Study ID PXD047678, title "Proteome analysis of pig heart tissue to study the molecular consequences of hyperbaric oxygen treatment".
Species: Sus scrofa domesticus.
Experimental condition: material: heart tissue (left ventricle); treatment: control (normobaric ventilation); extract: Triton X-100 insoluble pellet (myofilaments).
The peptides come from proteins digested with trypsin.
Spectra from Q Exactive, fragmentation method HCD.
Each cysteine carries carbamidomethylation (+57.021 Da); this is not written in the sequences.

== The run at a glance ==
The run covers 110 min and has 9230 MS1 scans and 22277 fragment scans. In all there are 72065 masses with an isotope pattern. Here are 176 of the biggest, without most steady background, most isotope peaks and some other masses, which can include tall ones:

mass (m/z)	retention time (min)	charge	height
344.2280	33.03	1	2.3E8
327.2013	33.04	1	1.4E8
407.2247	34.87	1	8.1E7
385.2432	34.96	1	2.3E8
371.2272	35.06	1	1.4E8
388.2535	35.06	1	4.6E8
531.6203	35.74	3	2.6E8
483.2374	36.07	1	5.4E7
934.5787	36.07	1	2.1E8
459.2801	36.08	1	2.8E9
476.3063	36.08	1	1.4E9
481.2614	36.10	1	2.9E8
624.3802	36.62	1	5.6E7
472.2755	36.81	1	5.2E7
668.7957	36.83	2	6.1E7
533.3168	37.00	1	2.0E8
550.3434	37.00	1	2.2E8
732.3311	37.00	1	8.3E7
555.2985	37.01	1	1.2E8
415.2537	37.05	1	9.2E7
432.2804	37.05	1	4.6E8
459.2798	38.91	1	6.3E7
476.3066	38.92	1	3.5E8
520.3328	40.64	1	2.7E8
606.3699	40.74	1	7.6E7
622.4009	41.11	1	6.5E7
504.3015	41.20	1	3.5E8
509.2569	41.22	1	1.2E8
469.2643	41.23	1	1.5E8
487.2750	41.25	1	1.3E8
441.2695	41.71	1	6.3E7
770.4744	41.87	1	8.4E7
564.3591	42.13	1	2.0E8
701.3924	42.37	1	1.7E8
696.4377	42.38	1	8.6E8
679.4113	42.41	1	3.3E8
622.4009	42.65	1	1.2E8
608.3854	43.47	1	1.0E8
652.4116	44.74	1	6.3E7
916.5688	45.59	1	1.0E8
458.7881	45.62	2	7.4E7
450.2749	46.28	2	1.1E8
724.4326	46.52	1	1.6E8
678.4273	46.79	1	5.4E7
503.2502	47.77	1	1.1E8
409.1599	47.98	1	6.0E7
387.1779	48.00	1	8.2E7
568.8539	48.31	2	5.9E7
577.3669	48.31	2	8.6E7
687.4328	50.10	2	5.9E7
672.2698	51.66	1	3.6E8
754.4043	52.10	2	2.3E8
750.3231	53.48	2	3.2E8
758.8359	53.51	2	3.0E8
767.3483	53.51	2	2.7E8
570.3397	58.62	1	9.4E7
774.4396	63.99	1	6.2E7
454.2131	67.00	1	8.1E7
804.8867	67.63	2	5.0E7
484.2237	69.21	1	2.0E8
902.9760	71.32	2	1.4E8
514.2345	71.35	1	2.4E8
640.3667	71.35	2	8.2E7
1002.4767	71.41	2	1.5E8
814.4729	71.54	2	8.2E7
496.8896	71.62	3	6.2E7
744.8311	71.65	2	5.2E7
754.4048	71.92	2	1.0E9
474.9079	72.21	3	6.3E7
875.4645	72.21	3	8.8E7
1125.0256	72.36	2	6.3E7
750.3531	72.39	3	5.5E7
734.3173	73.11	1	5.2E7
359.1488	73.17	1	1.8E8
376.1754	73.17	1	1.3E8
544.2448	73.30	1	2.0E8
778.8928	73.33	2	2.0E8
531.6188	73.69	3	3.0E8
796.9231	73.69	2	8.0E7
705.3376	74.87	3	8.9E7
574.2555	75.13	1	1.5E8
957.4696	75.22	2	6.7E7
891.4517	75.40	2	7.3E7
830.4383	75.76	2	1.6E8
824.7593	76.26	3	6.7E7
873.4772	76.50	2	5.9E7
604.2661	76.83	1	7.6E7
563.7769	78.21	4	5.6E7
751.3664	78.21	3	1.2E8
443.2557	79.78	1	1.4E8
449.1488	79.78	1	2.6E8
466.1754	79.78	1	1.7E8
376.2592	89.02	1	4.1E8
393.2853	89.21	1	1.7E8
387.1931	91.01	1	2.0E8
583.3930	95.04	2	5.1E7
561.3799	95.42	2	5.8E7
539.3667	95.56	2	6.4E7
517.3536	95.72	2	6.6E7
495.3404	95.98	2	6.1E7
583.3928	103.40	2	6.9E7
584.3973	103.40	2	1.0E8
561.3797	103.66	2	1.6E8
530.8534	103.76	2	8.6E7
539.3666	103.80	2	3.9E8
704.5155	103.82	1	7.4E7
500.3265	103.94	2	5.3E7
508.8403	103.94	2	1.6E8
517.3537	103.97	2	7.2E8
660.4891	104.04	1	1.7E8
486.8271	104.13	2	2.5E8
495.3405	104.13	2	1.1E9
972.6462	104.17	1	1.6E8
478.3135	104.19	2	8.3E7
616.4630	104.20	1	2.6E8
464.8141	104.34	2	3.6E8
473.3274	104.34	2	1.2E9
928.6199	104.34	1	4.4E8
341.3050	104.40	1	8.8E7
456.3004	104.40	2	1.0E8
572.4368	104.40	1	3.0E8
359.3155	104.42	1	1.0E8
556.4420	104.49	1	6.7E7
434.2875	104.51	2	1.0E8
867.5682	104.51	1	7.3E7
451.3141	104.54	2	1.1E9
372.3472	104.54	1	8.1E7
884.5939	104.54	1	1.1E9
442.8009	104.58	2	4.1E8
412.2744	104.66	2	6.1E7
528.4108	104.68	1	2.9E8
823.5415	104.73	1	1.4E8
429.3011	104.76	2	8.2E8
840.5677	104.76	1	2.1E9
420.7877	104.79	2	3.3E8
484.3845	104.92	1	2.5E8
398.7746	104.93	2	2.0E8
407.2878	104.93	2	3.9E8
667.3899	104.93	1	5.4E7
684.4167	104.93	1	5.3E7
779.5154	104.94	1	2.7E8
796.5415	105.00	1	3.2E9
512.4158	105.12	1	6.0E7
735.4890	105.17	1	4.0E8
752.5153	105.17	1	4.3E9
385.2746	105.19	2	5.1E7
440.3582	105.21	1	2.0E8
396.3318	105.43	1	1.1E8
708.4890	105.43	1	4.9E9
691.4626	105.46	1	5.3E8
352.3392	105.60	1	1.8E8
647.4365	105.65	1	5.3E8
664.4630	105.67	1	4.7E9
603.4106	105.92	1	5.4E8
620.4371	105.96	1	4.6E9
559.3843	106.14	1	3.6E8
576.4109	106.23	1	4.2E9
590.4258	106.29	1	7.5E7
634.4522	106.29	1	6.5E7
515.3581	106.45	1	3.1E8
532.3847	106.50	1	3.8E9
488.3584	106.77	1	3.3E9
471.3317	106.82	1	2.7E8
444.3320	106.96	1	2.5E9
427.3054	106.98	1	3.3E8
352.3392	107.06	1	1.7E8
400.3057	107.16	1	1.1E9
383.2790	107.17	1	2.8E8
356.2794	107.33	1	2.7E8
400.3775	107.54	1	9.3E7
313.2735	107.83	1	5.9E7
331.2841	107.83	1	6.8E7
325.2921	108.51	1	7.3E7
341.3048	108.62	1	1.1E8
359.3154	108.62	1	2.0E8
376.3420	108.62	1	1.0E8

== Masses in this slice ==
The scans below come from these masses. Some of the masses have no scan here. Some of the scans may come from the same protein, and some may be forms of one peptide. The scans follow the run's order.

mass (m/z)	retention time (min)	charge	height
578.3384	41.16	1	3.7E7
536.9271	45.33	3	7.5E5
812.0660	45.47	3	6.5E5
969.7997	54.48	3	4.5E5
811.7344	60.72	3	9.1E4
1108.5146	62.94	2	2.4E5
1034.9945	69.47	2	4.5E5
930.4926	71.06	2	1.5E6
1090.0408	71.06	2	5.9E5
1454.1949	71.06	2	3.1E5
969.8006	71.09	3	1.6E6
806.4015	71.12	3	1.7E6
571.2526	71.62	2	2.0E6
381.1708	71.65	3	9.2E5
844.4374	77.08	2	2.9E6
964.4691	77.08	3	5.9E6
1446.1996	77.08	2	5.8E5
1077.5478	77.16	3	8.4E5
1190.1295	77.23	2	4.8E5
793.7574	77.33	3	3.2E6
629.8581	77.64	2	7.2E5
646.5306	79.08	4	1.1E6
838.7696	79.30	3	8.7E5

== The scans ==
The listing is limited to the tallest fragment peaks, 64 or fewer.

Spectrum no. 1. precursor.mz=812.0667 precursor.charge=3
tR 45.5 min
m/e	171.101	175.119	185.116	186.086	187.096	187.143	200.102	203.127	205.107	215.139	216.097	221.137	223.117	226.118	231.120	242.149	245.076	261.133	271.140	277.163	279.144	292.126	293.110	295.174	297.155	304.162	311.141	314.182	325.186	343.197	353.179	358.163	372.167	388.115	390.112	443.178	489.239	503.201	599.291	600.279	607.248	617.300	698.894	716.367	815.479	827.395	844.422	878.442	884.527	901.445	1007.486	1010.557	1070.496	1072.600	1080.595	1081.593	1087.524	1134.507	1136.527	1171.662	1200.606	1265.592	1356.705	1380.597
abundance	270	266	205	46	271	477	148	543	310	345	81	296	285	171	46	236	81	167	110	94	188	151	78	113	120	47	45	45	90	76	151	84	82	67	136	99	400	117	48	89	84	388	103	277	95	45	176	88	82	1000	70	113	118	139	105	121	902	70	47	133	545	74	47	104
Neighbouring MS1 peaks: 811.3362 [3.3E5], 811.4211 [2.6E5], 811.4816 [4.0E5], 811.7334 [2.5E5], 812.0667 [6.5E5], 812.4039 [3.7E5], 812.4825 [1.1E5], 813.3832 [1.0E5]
Assignments: y1 at 175.12, y2 at 304.16, y4 at 489.24, y5 at 617.30, y6 at 716.37, y7 at 844.42, y8 at 901.45, y9 at 1087.52, y10 at 1200.61, y12 at 1356.71, b2 at 215.14, b3 at 343.20, b11 at 1134.51, y5-H2O at 599.29, y5-NH3 at 600.28, y7-NH3 at 827.40, y9-NH3 at 1070.50, b3-H2O at 325.19, a2 at 187.14, GQ internal at 186.09, QS internal at 216.10, LQ internal at 242.15, WGQ internal at 372.17
Suggested sequence: TLQSTAAEQM(+15.99)GVIWGQVQGQER picked at isotope +1 (confident)
From: Atypical kinase COQ8A, mitochondrial (COQ8A, A0A5G2R212)

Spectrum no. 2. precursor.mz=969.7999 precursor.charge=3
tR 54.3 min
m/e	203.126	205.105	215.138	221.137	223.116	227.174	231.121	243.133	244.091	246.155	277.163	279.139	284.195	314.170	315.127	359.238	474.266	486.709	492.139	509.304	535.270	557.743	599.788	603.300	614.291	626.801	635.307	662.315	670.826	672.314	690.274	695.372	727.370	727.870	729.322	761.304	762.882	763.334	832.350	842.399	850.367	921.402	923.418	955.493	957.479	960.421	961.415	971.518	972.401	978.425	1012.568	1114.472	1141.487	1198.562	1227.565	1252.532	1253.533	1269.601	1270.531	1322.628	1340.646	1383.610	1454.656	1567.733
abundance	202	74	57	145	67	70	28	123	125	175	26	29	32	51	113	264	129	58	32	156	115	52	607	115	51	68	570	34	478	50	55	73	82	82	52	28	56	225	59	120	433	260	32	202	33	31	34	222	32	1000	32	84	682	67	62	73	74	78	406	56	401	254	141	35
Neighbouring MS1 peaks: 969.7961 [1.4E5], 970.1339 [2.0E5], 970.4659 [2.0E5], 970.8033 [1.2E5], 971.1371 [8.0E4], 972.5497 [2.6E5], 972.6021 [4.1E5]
Assignments: y2 at 246.16, y3 at 359.24, y4 at 474.27, y5 at 603.30, y6 at 763.33, y7 at 850.37, y8 at 921.40, y9 at 978.43, y10 at 1141.49, y11 at 1270.53, y12 at 1383.61, y13 at 1454.66, y14 at 1567.73, b2 at 227.17, b3 at 284.20, b6 at 509.30, b8 at 695.37, b9 at 842.40, b10 at 955.49, b12 at 1198.56, b13 at 1269.60, b14 at 1340.65, y7-H2O at 832.35, y9-H2O at 960.42, y11-H2O at 1252.53, b14-H2O at 1322.63, LE-CO internal at 215.14, LE internal at 243.13, NE internal at 244.09, ALE internal at 314.17, NEA internal at 315.13, SCED internal at 492.14, y11-H2O iso1 at 1253.53
Suggested sequence: IIGPGAGEM(+15.99)INEAALALEYGASCEDIAR (confident)
From: Dihydrolipoyl dehydrogenase (A0A8D1KVU4)

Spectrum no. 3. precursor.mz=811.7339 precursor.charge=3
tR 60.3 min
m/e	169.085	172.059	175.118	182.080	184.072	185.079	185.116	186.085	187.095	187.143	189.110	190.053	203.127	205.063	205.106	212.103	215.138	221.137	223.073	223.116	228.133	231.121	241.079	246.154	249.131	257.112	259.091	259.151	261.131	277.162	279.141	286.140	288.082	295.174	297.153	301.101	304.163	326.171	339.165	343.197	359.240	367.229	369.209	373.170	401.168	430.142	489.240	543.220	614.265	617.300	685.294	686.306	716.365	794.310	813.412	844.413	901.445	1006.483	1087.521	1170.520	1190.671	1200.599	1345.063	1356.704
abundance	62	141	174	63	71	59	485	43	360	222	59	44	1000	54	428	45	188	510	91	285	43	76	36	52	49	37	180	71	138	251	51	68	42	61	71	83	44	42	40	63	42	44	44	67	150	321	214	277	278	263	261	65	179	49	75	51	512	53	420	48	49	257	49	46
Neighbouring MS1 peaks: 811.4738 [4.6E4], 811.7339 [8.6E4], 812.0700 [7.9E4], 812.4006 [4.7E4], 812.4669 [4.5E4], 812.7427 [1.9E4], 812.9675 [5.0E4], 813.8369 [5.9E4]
Assignments: y1 at 175.12, y2 at 304.16, y4 at 489.24, y5 at 617.30, y6 at 716.37, y7 at 844.41, y8 at 901.45, y9 at 1087.52, y10 at 1200.60, y12 at 1356.70, b2 at 215.14, b3 at 343.20, b3-NH3 at 326.17, a2 at 187.14, TAAE internal at 373.17
Suggested sequence: TLQSTAAEQM(+15.99)GVIWGQVQGQER (confident)
From: Atypical kinase COQ8A, mitochondrial (COQ8A, A0A5G2R212)

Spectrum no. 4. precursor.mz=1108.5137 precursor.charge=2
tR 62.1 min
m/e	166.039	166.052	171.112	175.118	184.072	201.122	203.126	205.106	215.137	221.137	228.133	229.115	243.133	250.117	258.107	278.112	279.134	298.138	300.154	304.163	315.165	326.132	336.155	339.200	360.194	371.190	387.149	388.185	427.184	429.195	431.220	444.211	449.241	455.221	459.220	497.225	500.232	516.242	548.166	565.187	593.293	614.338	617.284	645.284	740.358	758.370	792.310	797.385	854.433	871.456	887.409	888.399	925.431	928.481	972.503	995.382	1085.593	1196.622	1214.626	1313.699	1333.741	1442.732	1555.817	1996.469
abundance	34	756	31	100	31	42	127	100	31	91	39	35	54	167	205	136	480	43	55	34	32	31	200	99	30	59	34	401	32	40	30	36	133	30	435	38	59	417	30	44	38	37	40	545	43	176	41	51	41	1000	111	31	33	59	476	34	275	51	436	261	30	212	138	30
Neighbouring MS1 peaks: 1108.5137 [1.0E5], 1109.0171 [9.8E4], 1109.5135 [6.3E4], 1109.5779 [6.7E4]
Assignments: y1 at 166.05, y2 at 279.13, y3 at 336.16, y4 at 449.24, y6 at 593.29, y7 at 740.36, y8 at 797.39, y9 at 925.43, b2 at 278.11, b5 at 565.19, b7 at 792.31, y2-CH4SO at 215.14, b5-NH3 at 548.17, a2 at 250.12, VQS internal at 315.17, DGDV internal at 387.15
Suggested sequence: NYDGDVQSDILAQGFGSLGLM(+15.99) (confident)
From: Isocitrate dehydrogenase [NADP], mitochondrial (IDH2, P33198)

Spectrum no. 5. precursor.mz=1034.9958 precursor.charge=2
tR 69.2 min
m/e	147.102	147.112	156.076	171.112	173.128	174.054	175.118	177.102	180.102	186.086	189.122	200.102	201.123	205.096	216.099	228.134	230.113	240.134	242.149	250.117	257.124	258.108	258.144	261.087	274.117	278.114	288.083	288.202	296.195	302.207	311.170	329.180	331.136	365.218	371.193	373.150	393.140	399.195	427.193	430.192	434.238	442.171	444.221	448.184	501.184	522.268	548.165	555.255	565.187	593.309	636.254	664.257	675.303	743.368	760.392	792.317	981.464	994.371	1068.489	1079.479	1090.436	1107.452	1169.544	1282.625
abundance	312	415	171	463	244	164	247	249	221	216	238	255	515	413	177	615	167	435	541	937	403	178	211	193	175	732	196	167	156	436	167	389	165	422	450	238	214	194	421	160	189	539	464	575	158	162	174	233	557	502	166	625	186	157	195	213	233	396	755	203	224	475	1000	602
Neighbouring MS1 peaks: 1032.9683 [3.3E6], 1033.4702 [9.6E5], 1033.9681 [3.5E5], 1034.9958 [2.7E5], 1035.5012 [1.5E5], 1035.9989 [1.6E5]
Relative to scan 4, the neutral mass is about 147.04 Da lighter. Shared peaks include scan 4's b2, b5 and b7. Moved by the same mass: that scan's y3 to 189.12 (y2 here), y4 to 302.21 (y3 here).
Assignments: y2 at 189.12, y3 at 302.21, b2 at 278.11, b3 at 393.14, b5 at 565.19, b6 at 664.26, b7 at 792.32, b9 at 994.37, b10 at 1107.45, y2-H2O at 171.11, y8-H2O at 760.39, b2-NH3 at 261.09, b5-NH3 at 548.17, b10-NH3 at 1090.44, a2 at 250.12, GSL-H2O internal at 240.13, AQG internal at 257.12, GSL internal at 258.14, DGD internal at 288.08, DVQS internal at 430.19
Suggested sequence: NYDGDVQSDILAQGFGSLGL (fairly confident)
From: Isocitrate dehydrogenase [NADP], mitochondrial (IDH2, P33198)

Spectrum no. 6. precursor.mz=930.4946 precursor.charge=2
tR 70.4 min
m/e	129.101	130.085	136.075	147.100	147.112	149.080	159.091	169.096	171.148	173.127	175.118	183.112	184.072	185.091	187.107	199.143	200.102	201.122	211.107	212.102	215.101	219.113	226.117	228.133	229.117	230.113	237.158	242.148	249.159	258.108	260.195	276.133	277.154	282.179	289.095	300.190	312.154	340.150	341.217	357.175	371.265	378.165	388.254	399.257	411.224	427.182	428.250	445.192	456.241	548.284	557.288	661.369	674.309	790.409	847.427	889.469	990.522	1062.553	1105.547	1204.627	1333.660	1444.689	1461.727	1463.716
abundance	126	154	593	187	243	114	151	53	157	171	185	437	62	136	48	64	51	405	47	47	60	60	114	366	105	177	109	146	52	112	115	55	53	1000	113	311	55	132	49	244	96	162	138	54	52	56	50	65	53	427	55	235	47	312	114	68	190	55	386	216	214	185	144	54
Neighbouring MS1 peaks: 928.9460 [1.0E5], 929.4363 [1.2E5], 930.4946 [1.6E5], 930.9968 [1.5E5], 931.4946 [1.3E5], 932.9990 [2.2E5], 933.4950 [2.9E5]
Assignments: y1 at 147.11, y2 at 260.20, y4 at 388.25, y5 at 548.28, y6 at 661.37, y7 at 790.41, y8 at 889.47, y9 at 990.52, y10 at 1105.55, y11 at 1204.63, y12 at 1333.66, y13 at 1461.73, b2 at 201.12, b3 at 300.19, b4 at 399.26, y1-H2O at 129.10, y1-NH3 at 130.09, y13-NH3 at 1444.69, b2-H2O at 183.11, b3-H2O at 282.18, a2 at 173.13, a4 at 371.27, VV-CO internal at 171.15, VD-CO internal at 187.11, VV internal at 199.14, EV-H2O internal at 211.11, VD internal at 215.10, VQ internal at 228.13, EV internal at 229.12, QE-CO internal at 230.11, GAL internal at 242.15, QE internal at 258.11, CGA internal at 289.10, VQE internal at 357.18, TVVQ internal at 428.25, EVDT internal at 445.19, VVQE internal at 456.24
Suggested sequence: VTVVQEVDTVEICGALK (confident)
From: Glycerol-3-phosphate dehydrogenase [NAD(+)] (GPD1, A0A8D0QB15)

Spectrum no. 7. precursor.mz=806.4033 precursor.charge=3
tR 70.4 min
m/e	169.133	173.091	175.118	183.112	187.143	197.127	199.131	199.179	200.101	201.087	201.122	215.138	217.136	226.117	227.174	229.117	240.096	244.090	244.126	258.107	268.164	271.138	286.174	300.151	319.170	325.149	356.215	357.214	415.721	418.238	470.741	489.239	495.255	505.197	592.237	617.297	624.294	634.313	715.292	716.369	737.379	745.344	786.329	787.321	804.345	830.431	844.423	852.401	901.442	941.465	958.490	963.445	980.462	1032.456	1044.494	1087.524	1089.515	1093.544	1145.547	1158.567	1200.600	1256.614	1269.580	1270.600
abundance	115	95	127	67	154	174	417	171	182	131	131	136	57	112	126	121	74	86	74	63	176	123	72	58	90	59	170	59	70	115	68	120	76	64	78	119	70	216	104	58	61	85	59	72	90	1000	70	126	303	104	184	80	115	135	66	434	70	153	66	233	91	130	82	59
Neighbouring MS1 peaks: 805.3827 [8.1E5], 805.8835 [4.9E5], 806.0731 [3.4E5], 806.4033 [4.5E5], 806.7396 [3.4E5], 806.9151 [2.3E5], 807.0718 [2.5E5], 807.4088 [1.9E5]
Compared with scan 3, the neutral mass is about 15.99 Da lighter. The peaks in common include that scan's y1, y4, y5, y6, y7, y8, y9 and y10.
Assignments: y1 at 175.12, y4 at 489.24, y5 at 617.30, y6 at 716.37, y7 at 844.42, y8 at 901.44, y9 at 1087.52, y10 at 1200.60, y21++ at 1158.57, b2 at 215.14, y5-H2O++ at 300.15, b2-H2O at 197.13, a2 at 187.14, TAA-H2O internal at 226.12, TAA internal at 244.13
Suggested sequence: TLQSTAAEQMGVIWGQVQGQER (fairly confident)
From: Atypical kinase COQ8A, mitochondrial (COQ8A, A0A5G2R212)
Probably co-isolated: EVNENFAIDLIAEQPVSEVGSR, 3+, precursor 806.07. Ions: b2 at 229.12, y3 at 319.17, y4 at 418.24, y6 at 634.31, b7 at 804.35, y8 at 830.43, y9 at 958.49, b9 at 1032.46, b10 at 1145.55

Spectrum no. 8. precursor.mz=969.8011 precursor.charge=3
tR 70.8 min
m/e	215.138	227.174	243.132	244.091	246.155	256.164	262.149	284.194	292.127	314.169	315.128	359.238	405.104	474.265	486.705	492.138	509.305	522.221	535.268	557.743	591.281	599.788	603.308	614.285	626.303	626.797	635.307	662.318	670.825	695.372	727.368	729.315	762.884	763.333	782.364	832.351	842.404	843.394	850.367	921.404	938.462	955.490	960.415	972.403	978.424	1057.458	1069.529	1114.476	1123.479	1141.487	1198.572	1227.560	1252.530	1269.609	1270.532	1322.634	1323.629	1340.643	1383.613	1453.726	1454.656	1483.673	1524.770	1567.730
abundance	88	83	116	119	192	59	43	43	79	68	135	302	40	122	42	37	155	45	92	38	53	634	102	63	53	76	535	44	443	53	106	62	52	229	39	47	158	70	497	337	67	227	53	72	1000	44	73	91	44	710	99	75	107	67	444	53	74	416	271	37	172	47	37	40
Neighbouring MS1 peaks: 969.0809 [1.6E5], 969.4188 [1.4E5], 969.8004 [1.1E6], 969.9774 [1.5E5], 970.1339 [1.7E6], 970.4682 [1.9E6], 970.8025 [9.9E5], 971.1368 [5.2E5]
Same precursor as scan 2, but 17 min later. The peaks in common include scan 2's y7, y8, y9, y10, y11, y12, y13 and y14.
Assignments: y2 at 246.16, y3 at 359.24, y4 at 474.27, y5 at 603.31, y6 at 763.33, y7 at 850.37, y8 at 921.40, y9 at 978.42, y10 at 1141.49, y11 at 1270.53, y12 at 1383.61, y13 at 1454.66, y14 at 1567.73, b2 at 227.17, b3 at 284.19, b6 at 509.31, b8 at 695.37, b9 at 842.40, b10 at 955.49, b11 at 1069.53, b12 at 1198.57, b13 at 1269.61, b14 at 1340.64, b15 at 1453.73, b16 at 1524.77, y7-H2O at 832.35, y9-H2O at 960.42, y10-H2O at 1123.48, y11-H2O at 1252.53, b14-H2O at 1322.63, b14-NH3 at 1323.63, LE-CO internal at 215.14, LE internal at 243.13, NE internal at 244.09, AAL internal at 256.16, YGA internal at 292.13, ALE internal at 314.17, NEA internal at 315.13, CED internal at 405.10, SCED internal at 492.14
Suggested sequence: IIGPGAGEM(+15.99)INEAALALEYGASCEDIAR (confident)
From: Dihydrolipoyl dehydrogenase (A0A8D1KVU4)

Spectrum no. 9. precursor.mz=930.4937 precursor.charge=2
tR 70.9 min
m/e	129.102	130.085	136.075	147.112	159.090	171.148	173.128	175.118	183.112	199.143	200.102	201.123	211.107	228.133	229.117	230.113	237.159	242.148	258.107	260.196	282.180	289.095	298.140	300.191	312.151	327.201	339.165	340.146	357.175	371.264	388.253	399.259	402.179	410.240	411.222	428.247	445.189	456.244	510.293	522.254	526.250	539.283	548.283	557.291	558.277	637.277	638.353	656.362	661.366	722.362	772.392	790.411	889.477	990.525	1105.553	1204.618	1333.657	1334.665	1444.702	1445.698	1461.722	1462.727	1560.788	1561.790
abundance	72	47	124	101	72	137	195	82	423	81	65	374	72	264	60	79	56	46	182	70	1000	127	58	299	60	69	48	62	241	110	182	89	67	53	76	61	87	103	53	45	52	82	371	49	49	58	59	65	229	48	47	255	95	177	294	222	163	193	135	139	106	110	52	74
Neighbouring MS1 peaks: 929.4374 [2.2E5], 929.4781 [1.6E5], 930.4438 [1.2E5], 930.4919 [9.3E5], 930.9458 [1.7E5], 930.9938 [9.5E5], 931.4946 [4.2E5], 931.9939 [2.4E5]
The same precursor as scan 6. The peaks in common include that scan's y6, y7, y8, y9, y10, y11, y12 and y13.
Assignments: y1 at 147.11, y2 at 260.20, y4 at 388.25, y5 at 548.28, y6 at 661.37, y7 at 790.41, y8 at 889.48, y9 at 990.53, y10 at 1105.55, y11 at 1204.62, y12 at 1333.66, y13 at 1461.72, y14 at 1560.79, b2 at 201.12, b3 at 300.19, b4 at 399.26, b6 at 656.36, y1-H2O at 129.10, y1-NH3 at 130.09, y7-H2O at 772.39, y13-NH3 at 1444.70, y13-H2O++ at 722.36, b2-H2O at 183.11, b3-H2O at 282.18, b5-NH3 at 510.29, b6-H2O at 638.35, a2 at 173.13, a4 at 371.26, VV-CO internal at 171.15, VV internal at 199.14, EV-H2O internal at 211.11, VQ internal at 228.13, EV internal at 229.12, QE-CO internal at 230.11, GAL internal at 242.15, QE internal at 258.11, CGA internal at 289.10, VVQ internal at 327.20, VQE-H2O internal at 339.17, VQE internal at 357.18, ICGA internal at 402.18, TVVQ internal at 428.25, EVDT internal at 445.19, VVQE internal at 456.24, y12 iso1 at 1334.67, y13-NH3 iso1 at 1445.70, y13 iso1 at 1462.73, y14 iso1 at 1561.79
Suggested sequence: VTVVQEVDTVEICGALK (confident)
From: Glycerol-3-phosphate dehydrogenase [NAD(+)] (GPD1, A0A8D0QB15)

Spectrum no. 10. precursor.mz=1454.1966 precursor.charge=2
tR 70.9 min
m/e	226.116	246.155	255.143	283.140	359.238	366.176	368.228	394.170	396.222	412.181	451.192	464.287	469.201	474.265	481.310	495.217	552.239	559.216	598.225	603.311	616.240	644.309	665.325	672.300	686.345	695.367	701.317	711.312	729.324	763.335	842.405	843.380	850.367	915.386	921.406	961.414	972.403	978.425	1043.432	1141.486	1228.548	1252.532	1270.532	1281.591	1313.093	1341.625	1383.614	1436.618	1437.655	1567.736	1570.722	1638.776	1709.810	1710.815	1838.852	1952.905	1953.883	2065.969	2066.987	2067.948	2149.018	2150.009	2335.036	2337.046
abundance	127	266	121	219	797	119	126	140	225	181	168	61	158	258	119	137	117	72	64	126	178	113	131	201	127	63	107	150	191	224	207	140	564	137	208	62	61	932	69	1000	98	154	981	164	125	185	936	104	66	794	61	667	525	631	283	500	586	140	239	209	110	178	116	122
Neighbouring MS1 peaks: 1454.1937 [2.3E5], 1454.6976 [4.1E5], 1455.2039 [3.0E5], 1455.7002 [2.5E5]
The same neutral mass as scan 2, at another charge, but 17 min later. Recurring here: scan 2's y6, y7, y8, y9, y10, y11, y12 and y14.
Assignments: y2 at 246.16, y3 at 359.24, y4 at 474.27, y5 at 603.31, y6 at 763.34, y7 at 850.37, y8 at 921.41, y9 at 978.43, y10 at 1141.49, y11 at 1270.53, y12 at 1383.61, y14 at 1567.74, y15 at 1638.78, y16 at 1709.81, y17 at 1838.85, y18 at 1952.91, y19 at 2065.97, b8 at 695.37, b9 at 842.41, y11-H2O at 1252.53, y20-CH4SO at 2149.02, PGA internal at 226.12, GPGA internal at 283.14, PGAGE internal at 412.18, PGAGEM(+15.99) internal at 559.22, y16 iso1 at 1710.82, y19 iso1 at 2066.99, y20-CH4SO iso1 at 2150.01
Suggested sequence: IIGPGAGEM(+15.99)INEAALALEYGASCEDIAR (fairly confident) / IIGP(+15.99)GAGEMINEAALALEYGASCEDIAR (doubtful)
From: Dihydrolipoyl dehydrogenase (A0A8D1KVU4)

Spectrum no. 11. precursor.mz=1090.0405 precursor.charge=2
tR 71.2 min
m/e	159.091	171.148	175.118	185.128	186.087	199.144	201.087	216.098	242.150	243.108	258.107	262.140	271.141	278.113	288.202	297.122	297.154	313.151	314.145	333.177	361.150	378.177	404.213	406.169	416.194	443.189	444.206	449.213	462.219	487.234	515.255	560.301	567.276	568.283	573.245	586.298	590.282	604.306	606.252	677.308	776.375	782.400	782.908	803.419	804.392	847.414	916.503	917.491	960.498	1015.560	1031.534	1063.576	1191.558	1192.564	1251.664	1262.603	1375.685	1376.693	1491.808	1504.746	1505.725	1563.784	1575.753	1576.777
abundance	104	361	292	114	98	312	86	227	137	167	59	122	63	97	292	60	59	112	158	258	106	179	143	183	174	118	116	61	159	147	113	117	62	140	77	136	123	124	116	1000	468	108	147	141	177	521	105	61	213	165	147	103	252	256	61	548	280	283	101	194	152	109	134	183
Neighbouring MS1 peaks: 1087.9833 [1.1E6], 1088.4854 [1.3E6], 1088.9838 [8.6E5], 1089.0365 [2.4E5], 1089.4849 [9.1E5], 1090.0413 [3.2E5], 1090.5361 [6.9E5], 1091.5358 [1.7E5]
Assignments: y2 at 262.14, y3 at 333.18, y4 at 462.22, y5 at 590.28, y6 at 677.31, y7 at 776.38, y8 at 847.41, y9 at 960.50, y10 at 1031.53, y11 at 1191.56, y12 at 1262.60, y13 at 1375.69, y15 at 1575.75, b2 at 199.14, b7 at 604.31, b9 at 804.39, y4-H2O at 444.21, y5-NH3 at 573.25, b6-H2O at 515.26, b7-H2O at 586.30, a2 at 171.15, IA internal at 185.13, GGA internal at 186.09, AE internal at 201.09, SQ internal at 216.10, GGGA internal at 243.11, QE internal at 258.11, YGG internal at 278.11, IACA internal at 416.19, y11 iso1 at 1192.56, y13 iso1 at 1376.69
Suggested sequence: VVYGGGAAEIACALAVSQEADK (confident)
From: T-complex protein 1 subunit epsilon (A0A8D1CTH2)

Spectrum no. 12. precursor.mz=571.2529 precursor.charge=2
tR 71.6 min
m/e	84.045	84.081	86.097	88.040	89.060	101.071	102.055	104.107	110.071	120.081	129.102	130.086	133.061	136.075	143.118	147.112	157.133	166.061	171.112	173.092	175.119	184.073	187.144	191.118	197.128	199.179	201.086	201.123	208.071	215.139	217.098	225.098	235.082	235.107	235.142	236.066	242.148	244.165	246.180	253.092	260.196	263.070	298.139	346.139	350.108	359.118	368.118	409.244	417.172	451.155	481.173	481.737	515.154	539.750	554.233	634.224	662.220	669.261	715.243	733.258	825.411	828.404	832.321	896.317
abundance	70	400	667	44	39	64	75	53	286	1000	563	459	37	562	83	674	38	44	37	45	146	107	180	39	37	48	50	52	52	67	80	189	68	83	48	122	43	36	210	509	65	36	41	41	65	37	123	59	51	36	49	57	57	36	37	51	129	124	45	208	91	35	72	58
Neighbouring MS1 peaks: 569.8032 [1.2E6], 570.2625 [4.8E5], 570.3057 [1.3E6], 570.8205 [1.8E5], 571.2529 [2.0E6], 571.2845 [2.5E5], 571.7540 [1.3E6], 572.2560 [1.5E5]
Assignments: y1 at 147.11, y2 at 246.18, y3 at 409.24, b2 at 253.09, b3 at 368.12, b4 at 515.15, b5 at 662.22, b6 at 733.26, b7 at 896.32, y1-H2O at 129.10, y1-NH3 at 130.09, y7-CH4SO at 825.41, b2-H2O at 235.08, b3-H2O at 350.11, b4-CH4SO at 451.16, b6-CH4SO at 669.26, b6-H2O at 715.24, b7-CH4SO at 832.32, a1 at 88.04, a2 at 225.10, a5 at 634.22, AY internal at 235.11, DM(+15.99) internal at 263.07, DM(+15.99)FA internal at 481.17, K-NH3 immonium at 84.08, H immonium at 110.07, F immonium at 120.08, Y immonium at 136.08
Suggested sequence: DHDM(+15.99)FAYVK (confident)
From: NADH dehydrogenase [ubiquinone] 1 subunit C2 (NDUFC2, A0A4X1UCN9)

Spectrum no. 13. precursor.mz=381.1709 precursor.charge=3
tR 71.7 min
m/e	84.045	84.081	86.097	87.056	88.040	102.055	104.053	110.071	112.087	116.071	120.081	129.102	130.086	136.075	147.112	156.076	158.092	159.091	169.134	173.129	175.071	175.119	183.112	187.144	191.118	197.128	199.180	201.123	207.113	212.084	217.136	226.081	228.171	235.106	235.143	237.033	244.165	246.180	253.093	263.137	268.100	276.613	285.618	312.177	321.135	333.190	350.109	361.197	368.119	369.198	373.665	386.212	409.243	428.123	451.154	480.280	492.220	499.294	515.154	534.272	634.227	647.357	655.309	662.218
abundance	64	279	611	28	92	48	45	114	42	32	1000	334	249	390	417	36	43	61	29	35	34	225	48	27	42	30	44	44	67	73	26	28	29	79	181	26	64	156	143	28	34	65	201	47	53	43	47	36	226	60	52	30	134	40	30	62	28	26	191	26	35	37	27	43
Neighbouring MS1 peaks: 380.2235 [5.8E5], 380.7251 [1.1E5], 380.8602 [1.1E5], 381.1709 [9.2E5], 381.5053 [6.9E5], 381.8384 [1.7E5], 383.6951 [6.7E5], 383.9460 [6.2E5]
Same neutral mass as scan 12, in a different charge state and at about the same time. Recurring here: that scan's b2, b3, b4, b5, y1, y2 and y3.
Assignments: y1 at 147.11, y2 at 246.18, y3 at 409.24, y4 at 480.28, b2 at 253.09, b3 at 368.12, b4 at 515.15, b5 at 662.22, y1-H2O at 129.10, y1-NH3 at 130.09, y2-H2O at 228.17, b3-H2O at 350.11, b4-CH4SO at 451.15, a1 at 88.04, a5 at 634.23, AY-CO internal at 207.11, AY internal at 235.11, YV-CO internal at 235.14, YV internal at 263.14, K-NH3 immonium at 84.08, M immonium at 104.05, H immonium at 110.07, F immonium at 120.08, Y immonium at 136.08
Suggested sequence: DHDM(+15.99)FAYVK (confident)
From: NADH dehydrogenase [ubiquinone] 1 subunit C2 (NDUFC2, A0A4X1UCN9)

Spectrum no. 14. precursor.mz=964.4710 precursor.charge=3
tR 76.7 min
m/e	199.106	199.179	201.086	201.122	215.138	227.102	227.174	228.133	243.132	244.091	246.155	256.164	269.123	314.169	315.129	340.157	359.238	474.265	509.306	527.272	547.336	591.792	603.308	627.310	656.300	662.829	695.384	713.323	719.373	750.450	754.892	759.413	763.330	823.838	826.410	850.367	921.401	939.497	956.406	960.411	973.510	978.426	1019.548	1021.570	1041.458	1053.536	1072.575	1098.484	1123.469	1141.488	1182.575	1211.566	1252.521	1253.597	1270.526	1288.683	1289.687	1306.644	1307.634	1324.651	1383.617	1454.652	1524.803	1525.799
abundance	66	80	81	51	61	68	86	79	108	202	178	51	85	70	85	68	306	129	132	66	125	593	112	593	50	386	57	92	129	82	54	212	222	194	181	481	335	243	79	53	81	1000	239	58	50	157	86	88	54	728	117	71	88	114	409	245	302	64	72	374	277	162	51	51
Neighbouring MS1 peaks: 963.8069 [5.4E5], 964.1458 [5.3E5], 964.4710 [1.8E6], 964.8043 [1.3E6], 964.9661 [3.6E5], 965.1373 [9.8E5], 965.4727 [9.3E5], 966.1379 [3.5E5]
Against scan 2, this peptide measures about 15.99 Da lighter. The peaks in common include that scan's y6, y7, y8, y9, y10, y11, y12 and y13. Shifted by that mass: scan 2's b9 to 826.41, b10 to 939.50, b12 to 1182.58, b14 to 1324.65.
Assignments: y2 at 246.16, y3 at 359.24, y4 at 474.27, y5 at 603.31, y6 at 763.33, y7 at 850.37, y8 at 921.40, y9 at 978.43, y10 at 1141.49, y11 at 1270.53, y12 at 1383.62, y13 at 1454.65, b2 at 227.17, b6 at 509.31, b9 at 826.41, b10 at 939.50, b11 at 1053.54, b12 at 1182.58, b14 at 1324.65, y9-H2O at 960.41, y10-H2O at 1123.47, y11-H2O at 1252.52, b14-H2O at 1306.64, b14-NH3 at 1307.63, a2 at 199.18, EA internal at 201.09, LE-CO internal at 215.14, IN internal at 228.13, LE internal at 243.13, NE internal at 244.09, AAL internal at 256.16, ALE internal at 314.17, NEA internal at 315.13
Suggested sequence: IIGPGAGEMINEAALALEYGASCEDIAR (confident)
From: Dihydrolipoyl dehydrogenase (A0A8D1KVU4)

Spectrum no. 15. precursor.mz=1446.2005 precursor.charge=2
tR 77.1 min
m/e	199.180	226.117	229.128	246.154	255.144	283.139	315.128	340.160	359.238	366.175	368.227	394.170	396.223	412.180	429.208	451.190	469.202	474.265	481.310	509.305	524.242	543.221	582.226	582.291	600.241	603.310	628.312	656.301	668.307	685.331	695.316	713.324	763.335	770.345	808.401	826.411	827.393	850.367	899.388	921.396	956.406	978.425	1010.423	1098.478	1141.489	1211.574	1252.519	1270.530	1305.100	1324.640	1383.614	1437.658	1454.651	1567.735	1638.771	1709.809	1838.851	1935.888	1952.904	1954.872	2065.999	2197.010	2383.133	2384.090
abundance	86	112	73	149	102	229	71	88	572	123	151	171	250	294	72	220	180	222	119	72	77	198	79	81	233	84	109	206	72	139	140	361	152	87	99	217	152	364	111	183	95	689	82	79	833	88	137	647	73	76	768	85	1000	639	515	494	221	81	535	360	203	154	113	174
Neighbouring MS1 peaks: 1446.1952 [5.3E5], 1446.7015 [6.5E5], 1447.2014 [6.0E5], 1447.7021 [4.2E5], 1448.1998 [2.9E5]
Same neutral mass as scan 14, at another charge and at about the same time. Recurring here: that scan's y5, y6, y7, y9, y10, y11, y12 and y13.
Assignments: y2 at 246.15, y3 at 359.24, y4 at 474.27, y5 at 603.31, y6 at 763.34, y7 at 850.37, y9 at 978.43, y10 at 1141.49, y11 at 1270.53, y12 at 1383.61, y13 at 1454.65, y14 at 1567.74, y15 at 1638.77, y16 at 1709.81, y17 at 1838.85, y18 at 1952.90, y20 at 2197.01, b6 at 509.31, b9 at 826.41, b14 at 1324.64, y2-NH3 at 229.13, y11-H2O at 1252.52, b9-H2O at 808.40, a2 at 199.18, a6 at 481.31, PGA internal at 226.12, GPGA internal at 283.14, NEA internal at 315.13, PGAGE internal at 412.18, PGAGEM internal at 543.22
Suggested sequence: IIGPGAGEMINEAALALEYGASCEDIAR (confident)
From: Dihydrolipoyl dehydrogenase (A0A8D1KVU4)

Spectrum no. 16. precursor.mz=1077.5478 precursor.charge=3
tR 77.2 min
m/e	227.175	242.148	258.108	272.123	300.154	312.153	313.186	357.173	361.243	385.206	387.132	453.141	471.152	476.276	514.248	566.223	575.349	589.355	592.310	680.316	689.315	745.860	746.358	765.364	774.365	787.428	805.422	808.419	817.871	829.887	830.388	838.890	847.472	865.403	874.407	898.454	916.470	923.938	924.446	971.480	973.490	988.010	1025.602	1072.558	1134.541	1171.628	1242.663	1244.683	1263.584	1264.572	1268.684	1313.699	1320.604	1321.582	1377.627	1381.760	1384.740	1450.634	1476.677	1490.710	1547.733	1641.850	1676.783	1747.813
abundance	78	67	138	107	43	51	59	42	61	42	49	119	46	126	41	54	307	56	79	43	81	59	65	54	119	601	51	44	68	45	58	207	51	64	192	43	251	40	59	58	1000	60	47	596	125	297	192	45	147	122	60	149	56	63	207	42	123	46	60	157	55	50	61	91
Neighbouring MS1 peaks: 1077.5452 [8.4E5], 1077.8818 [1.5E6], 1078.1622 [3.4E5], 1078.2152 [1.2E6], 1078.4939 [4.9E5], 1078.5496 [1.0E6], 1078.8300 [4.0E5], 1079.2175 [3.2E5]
Assignments: y4 at 476.28, y5 at 575.35, y7 at 787.43, y8 at 916.47, y9 at 973.49, y10 at 1072.56, y11 at 1171.63, y12 at 1242.66, y13 at 1313.70, y14 at 1384.74, b2 at 227.18, b7 at 808.42, b8 at 971.48, b9 at 1134.54, b10 at 1263.58, b11 at 1320.60, b12 at 1377.63, b12++ at 689.32, b13 at 1490.71, b13++ at 745.86, b14 at 1547.73, b14++ at 774.37, b15 at 1676.78, b15++ at 838.89, b16 at 1747.81, b16++ at 874.41, b17++ at 923.94, y8-H2O at 898.45, b12-H2O++ at 680.32, b14-H2O++ at 765.36, b15-H2O++ at 829.89, b16-H2O++ at 865.40, AVA internal at 242.15, GEA internal at 258.11, LGE internal at 300.15, PDV internal at 312.15, AVAA internal at 313.19, EGGL internal at 357.17, VVGE internal at 385.21, b13++ iso1 at 746.36, b15-H2O++ iso1 at 830.39, b17++ iso1 at 924.45
Suggested sequence: ILTVEDHYYEGGLGEAVAAAVVGEPDVTVTR (confident)
From: Transketolase (TKT, A0A8D2BKD7)

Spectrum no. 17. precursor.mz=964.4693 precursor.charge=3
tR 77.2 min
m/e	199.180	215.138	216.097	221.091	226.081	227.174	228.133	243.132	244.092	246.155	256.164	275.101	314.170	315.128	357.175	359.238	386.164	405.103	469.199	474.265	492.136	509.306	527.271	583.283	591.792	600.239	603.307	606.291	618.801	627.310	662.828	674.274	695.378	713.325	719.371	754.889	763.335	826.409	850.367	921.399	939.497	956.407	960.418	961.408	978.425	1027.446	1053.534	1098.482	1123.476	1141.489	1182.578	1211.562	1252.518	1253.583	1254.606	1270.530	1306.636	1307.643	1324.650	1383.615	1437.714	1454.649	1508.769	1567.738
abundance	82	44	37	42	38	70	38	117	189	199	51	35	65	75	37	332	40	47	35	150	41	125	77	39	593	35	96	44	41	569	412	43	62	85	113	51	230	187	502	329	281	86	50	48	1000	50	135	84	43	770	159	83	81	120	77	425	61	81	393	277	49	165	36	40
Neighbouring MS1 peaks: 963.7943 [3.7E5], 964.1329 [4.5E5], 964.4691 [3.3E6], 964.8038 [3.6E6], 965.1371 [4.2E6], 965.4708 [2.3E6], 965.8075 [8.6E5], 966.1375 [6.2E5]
The same neutral mass as scan 15, in a different charge state and at about the same time. Shared peaks include scan 15's y6, y7, y9, y10, y11, y12, y13 and y14.
Assignments: y2 at 246.16, y3 at 359.24, y4 at 474.27, y5 at 603.31, y6 at 763.34, y7 at 850.37, y8 at 921.40, y9 at 978.43, y10 at 1141.49, y11 at 1270.53, y12 at 1383.62, y13 at 1454.65, y14 at 1567.74, b2 at 227.17, b6 at 509.31, b9 at 826.41, b10 at 939.50, b11 at 1053.53, b12 at 1182.58, b14 at 1324.65, b16 at 1508.77, y9-H2O at 960.42, y9-NH3 at 961.41, y10-H2O at 1123.48, y11-H2O at 1252.52, b14-H2O at 1306.64, a2 at 199.18, LE-CO internal at 215.14, GAS internal at 216.10, YG internal at 221.09, NE-H2O internal at 226.08, IN internal at 228.13, LE internal at 243.13, NE internal at 244.09, AAL internal at 256.16, ALE internal at 314.17, NEA internal at 315.13, INE internal at 357.18, NEAA internal at 386.16, CED internal at 405.10, SCED internal at 492.14, b14-H2O iso1 at 1307.64
Suggested sequence: IIGPGAGEMINEAALALEYGASCEDIAR (confident)
From: Dihydrolipoyl dehydrogenase (A0A8D1KVU4)

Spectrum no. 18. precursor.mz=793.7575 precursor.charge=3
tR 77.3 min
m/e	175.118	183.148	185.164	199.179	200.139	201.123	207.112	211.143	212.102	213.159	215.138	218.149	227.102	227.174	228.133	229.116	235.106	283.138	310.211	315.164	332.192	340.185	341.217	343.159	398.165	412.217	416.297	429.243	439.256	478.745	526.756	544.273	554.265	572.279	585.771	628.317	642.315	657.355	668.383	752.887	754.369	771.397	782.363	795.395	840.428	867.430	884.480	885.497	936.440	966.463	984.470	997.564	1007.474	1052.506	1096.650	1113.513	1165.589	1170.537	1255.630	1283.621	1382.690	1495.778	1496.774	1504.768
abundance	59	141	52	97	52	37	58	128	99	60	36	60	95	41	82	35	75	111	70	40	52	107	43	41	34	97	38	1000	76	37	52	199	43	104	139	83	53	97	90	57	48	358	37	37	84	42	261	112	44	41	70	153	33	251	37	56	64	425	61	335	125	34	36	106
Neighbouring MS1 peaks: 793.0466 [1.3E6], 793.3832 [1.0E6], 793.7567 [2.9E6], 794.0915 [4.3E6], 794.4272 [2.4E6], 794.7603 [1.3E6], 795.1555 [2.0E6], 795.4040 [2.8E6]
Assignments: y2 at 218.15, y3 at 332.19, y4 at 429.24, y5 at 544.27, y6 at 657.36, y7 at 771.40, y8 at 884.48, y9 at 997.56, b2 at 235.11, b5 at 572.28, b9 at 984.47, b10 at 1113.51, b11 at 1170.54, b11++ at 585.77, b12 at 1283.62, b12++ at 642.32, b13 at 1382.69, b14 at 1495.78, y2-H2O at 200.14, y2-NH3 at 201.12, y3-NH3 at 315.16, y4-NH3 at 412.22, y7-NH3 at 754.37, b5-H2O at 554.27, b9-H2O at 966.46, a2 at 207.11, a12 at 1255.63, LV-CO internal at 185.16, LI-CO internal at 199.18, PN internal at 212.10, LV internal at 213.16, LI internal at 227.17, IN internal at 228.13, VE internal at 229.12, PNA internal at 283.14, LIN internal at 341.22, NID internal at 343.16, DPNA internal at 398.17, b14 iso1 at 1496.77
Suggested sequence: YALSHPDTVEGLVLINIDPNAK (confident)
From: Protein NDRG2 (NDRG2, A0A4X1UXH8)

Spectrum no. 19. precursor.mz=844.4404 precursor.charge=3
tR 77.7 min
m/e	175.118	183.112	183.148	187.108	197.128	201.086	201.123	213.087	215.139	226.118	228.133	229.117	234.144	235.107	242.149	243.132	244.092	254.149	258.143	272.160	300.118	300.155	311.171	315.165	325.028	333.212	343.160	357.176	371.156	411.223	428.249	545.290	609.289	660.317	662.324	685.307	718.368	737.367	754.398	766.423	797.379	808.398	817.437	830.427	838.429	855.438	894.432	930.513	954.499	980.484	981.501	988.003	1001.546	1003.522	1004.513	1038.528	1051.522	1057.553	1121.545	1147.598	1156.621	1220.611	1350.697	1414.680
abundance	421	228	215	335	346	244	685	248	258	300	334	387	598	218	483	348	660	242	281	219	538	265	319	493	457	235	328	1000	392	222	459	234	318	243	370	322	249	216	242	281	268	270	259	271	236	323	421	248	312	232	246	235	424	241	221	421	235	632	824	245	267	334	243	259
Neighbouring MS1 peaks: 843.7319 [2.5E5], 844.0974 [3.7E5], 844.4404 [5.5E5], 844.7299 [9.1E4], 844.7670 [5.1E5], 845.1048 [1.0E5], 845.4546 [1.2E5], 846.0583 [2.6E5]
Assignments: y2 at 234.14, y3 at 333.21, y5 at 609.29, y11 at 1121.55, y12 at 1220.61, b3 at 242.15, b4 at 357.18, y5-CH4SO at 545.29, y6-CH4SO at 660.32, y8-CH4SO at 830.43, y11-CH4SO at 1057.55, y12-CH4SO at 1156.62, y14-CH4SO at 1350.70, parent-NH3+++ at 838.43, GGI internal at 228.13, GAD internal at 244.09, VTA-H2O internal at 254.15, VTA internal at 272.16, AVE internal at 300.16, GADV internal at 343.16
Suggested sequence: LGADVTAVEFLGHVGGIGIDM(+15.99)EVSK picked at isotope +1 (fairly confident)
From: Dihydrolipoyl dehydrogenase (A0A8D1KVU4)

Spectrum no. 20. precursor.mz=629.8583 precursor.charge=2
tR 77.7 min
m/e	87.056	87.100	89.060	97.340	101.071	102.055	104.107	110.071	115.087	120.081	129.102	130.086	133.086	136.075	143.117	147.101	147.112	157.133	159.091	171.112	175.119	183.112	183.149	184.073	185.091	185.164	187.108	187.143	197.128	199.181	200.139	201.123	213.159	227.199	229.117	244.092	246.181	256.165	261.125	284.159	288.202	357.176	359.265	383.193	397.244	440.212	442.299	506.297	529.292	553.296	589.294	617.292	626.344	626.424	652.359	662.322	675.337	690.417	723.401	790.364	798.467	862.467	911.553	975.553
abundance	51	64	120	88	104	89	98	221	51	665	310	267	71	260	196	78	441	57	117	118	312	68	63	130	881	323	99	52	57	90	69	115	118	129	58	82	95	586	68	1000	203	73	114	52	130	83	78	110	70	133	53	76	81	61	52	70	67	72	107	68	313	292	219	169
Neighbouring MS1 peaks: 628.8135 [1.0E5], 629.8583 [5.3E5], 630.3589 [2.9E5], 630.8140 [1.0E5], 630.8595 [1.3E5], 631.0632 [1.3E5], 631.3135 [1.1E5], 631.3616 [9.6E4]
Assignments: y1 at 147.11, y2 at 246.18, y3 at 359.27, y4 at 506.30, y6 at 690.42, y8 at 862.47, y9 at 975.55, b2 at 185.09, b3 at 284.16, b4 at 397.24, y1-H2O at 129.10, y1-NH3 at 130.09, y4-CH4SO at 442.30, y6-CH4SO at 626.42, y8-CH4SO at 798.47, y9-CH4SO at 911.55, a3 at 256.17, GDA internal at 244.09, LGDA internal at 357.18
Suggested sequence: (+42.01)-AAVLGDALM(+15.99)LVK (confident)
From: Atypical kinase COQ8A, mitochondrial (COQ8A, A0A5G2R212)

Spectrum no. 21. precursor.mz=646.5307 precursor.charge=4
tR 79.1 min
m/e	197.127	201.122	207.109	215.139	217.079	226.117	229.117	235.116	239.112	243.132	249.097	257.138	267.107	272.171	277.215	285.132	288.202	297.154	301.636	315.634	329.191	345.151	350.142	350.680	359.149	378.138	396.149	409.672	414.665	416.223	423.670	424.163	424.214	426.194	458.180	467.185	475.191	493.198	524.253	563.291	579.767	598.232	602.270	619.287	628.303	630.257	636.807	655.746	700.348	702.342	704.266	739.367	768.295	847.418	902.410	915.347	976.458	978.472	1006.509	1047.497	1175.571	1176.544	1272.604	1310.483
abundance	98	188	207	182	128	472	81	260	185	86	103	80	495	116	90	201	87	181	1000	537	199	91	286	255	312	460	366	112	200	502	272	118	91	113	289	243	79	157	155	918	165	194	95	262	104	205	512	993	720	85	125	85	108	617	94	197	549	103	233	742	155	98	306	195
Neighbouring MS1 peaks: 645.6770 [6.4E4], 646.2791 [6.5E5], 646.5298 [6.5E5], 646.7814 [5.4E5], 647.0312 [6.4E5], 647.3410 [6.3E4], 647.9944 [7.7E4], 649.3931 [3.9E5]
Assignments: y2 at 272.17, y3 at 329.19, y4 at 416.22, y5 at 563.29, y6 at 700.35, y6++ at 350.68, y7 at 847.42, y7++ at 424.21, y8 at 976.46, y9 at 1047.50, y9++ at 524.25, y11 at 1272.60, y11++ at 636.81, b2 at 267.11, b3 at 396.15, b4 at 493.20, b5 at 630.26, b5++ at 315.63, b6++ at 359.15, b7++ at 423.67, b8++ at 467.19, b10++ at 598.23, b11 at 1310.48, b11++ at 655.75, b12++ at 704.27, b13++ at 768.30, y10-NH3++ at 579.77, b2-H2O at 249.10, b3-H2O at 378.14, b4-H2O at 475.19, b6-H2O++ at 350.14, b7-H2O++ at 414.67, b8-H2O at 915.35, b8-H2O++ at 458.18, a2 at 239.11, SE internal at 217.08, PQ internal at 226.12, PH internal at 235.12, FH-CO internal at 257.14, FH internal at 285.13, PQA internal at 297.15, PQAE internal at 426.19
Suggested sequence: HEEPHSESFDDPQAEFHFSGPR picked at isotope +1 (confident)
From: Atypical kinase COQ8A, mitochondrial (COQ8A, A0A5G2R212)

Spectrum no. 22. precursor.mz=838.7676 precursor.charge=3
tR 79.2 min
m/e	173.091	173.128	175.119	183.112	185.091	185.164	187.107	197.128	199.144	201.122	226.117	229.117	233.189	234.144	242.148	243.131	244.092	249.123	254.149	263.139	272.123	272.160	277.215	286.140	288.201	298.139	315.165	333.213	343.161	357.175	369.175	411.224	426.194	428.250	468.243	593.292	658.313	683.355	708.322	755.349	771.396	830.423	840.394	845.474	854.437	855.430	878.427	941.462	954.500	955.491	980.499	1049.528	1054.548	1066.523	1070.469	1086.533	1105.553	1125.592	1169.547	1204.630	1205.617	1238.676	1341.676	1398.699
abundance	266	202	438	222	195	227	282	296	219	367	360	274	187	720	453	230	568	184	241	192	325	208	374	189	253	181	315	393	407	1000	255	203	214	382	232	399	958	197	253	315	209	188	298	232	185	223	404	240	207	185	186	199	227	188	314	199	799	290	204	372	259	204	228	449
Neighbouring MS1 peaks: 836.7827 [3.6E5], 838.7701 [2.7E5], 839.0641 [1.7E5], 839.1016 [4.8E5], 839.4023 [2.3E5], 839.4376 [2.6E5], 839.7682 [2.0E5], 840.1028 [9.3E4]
Assignments: y2 at 234.14, y3 at 333.21, y5 at 593.29, y6 at 708.32, y8 at 878.43, y11 at 1105.55, y12 at 1204.63, y13 at 1341.68, y14 at 1398.70, b3 at 242.15, b4 at 357.18, GAD internal at 244.09, VTA-H2O internal at 254.15, VTA internal at 272.16, ADV internal at 286.14, GADV internal at 343.16
Suggested sequence: LGADVTAVEFLGHVGGIGIDMEVSK (fairly confident)
From: Dihydrolipoyl dehydrogenase (A0A8D1KVU4)

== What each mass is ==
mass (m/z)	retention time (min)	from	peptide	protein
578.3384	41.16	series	probably a PEG-type polymer or detergent, in a series with steps of C2H4O	-
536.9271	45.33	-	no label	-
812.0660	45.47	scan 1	TLQSTAAEQM(+15.99)GVIWGQVQGQER picked at isotope +1	COQ8A
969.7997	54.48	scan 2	IIGPGAGEM(+15.99)INEAALALEYGASCEDIAR	Dihydrolipoyl dehydrogenase (A0A8D1KVU4)
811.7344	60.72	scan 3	TLQSTAAEQM(+15.99)GVIWGQVQGQER	COQ8A
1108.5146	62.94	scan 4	NYDGDVQSDILAQGFGSLGLM(+15.99)	IDH2
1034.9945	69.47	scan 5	NYDGDVQSDILAQGFGSLGL	IDH2
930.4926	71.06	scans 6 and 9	VTVVQEVDTVEICGALK	GPD1
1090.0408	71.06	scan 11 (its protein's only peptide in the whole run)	VVYGGGAAEIACALAVSQEADK	T-complex protein 1 subunit epsilon (A0A8D1CTH2) (rests on one peptide)
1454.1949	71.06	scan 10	IIGPGAGEM(+15.99)INEAALALEYGASCEDIAR (site uncertain)	Dihydrolipoyl dehydrogenase (A0A8D1KVU4)
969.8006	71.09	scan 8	IIGPGAGEM(+15.99)INEAALALEYGASCEDIAR	Dihydrolipoyl dehydrogenase (A0A8D1KVU4)
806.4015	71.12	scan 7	TLQSTAAEQMGVIWGQVQGQER	COQ8A
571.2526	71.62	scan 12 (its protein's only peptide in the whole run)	DHDM(+15.99)FAYVK	NDUFC2 (rests on one peptide)
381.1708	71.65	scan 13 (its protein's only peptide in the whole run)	DHDM(+15.99)FAYVK	NDUFC2 (rests on one peptide)
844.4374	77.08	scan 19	LGADVTAVEFLGHVGGIGIDM(+15.99)EVSK picked at isotope +1	Dihydrolipoyl dehydrogenase (A0A8D1KVU4)
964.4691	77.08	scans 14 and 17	IIGPGAGEMINEAALALEYGASCEDIAR	Dihydrolipoyl dehydrogenase (A0A8D1KVU4)
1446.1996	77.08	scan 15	IIGPGAGEMINEAALALEYGASCEDIAR	Dihydrolipoyl dehydrogenase (A0A8D1KVU4)
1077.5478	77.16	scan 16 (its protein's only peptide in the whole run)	ILTVEDHYYEGGLGEAVAAAVVGEPDVTVTR	TKT (rests on one peptide)
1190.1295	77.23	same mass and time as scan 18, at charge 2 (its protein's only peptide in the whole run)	YALSHPDTVEGLVLINIDPNAK	NDRG2 (rests on one peptide)
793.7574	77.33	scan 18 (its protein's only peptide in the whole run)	YALSHPDTVEGLVLINIDPNAK	NDRG2 (rests on one peptide)
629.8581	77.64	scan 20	(+42.01)-AAVLGDALM(+15.99)LVK	COQ8A
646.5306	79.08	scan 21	HEEPHSESFDDPQAEFHFSGPR picked at isotope +1	COQ8A
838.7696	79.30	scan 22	LGADVTAVEFLGHVGGIGIDMEVSK	Dihydrolipoyl dehydrogenase (A0A8D1KVU4)

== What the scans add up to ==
- Scans 1, 3, 7, 20 and 21: 3 peptides of Atypical kinase COQ8A, mitochondrial (COQ8A, A0A5G2R212). These scans cover residues 2-13 and 42-85 of its 677 residues.
- Scans 2, 8, 10, 14, 15, 17, 19 and 22: 2 peptides of Dihydrolipoyl dehydrogenase (A0A8D1KVU4). These scans cover residues 235-259 and 455-482 of its 511 residues.
- Scans 4 and 5: 2 peptides of Isocitrate dehydrogenase [NADP], mitochondrial (IDH2, P33198). These scans cover residues 279-299 of its 421 residues.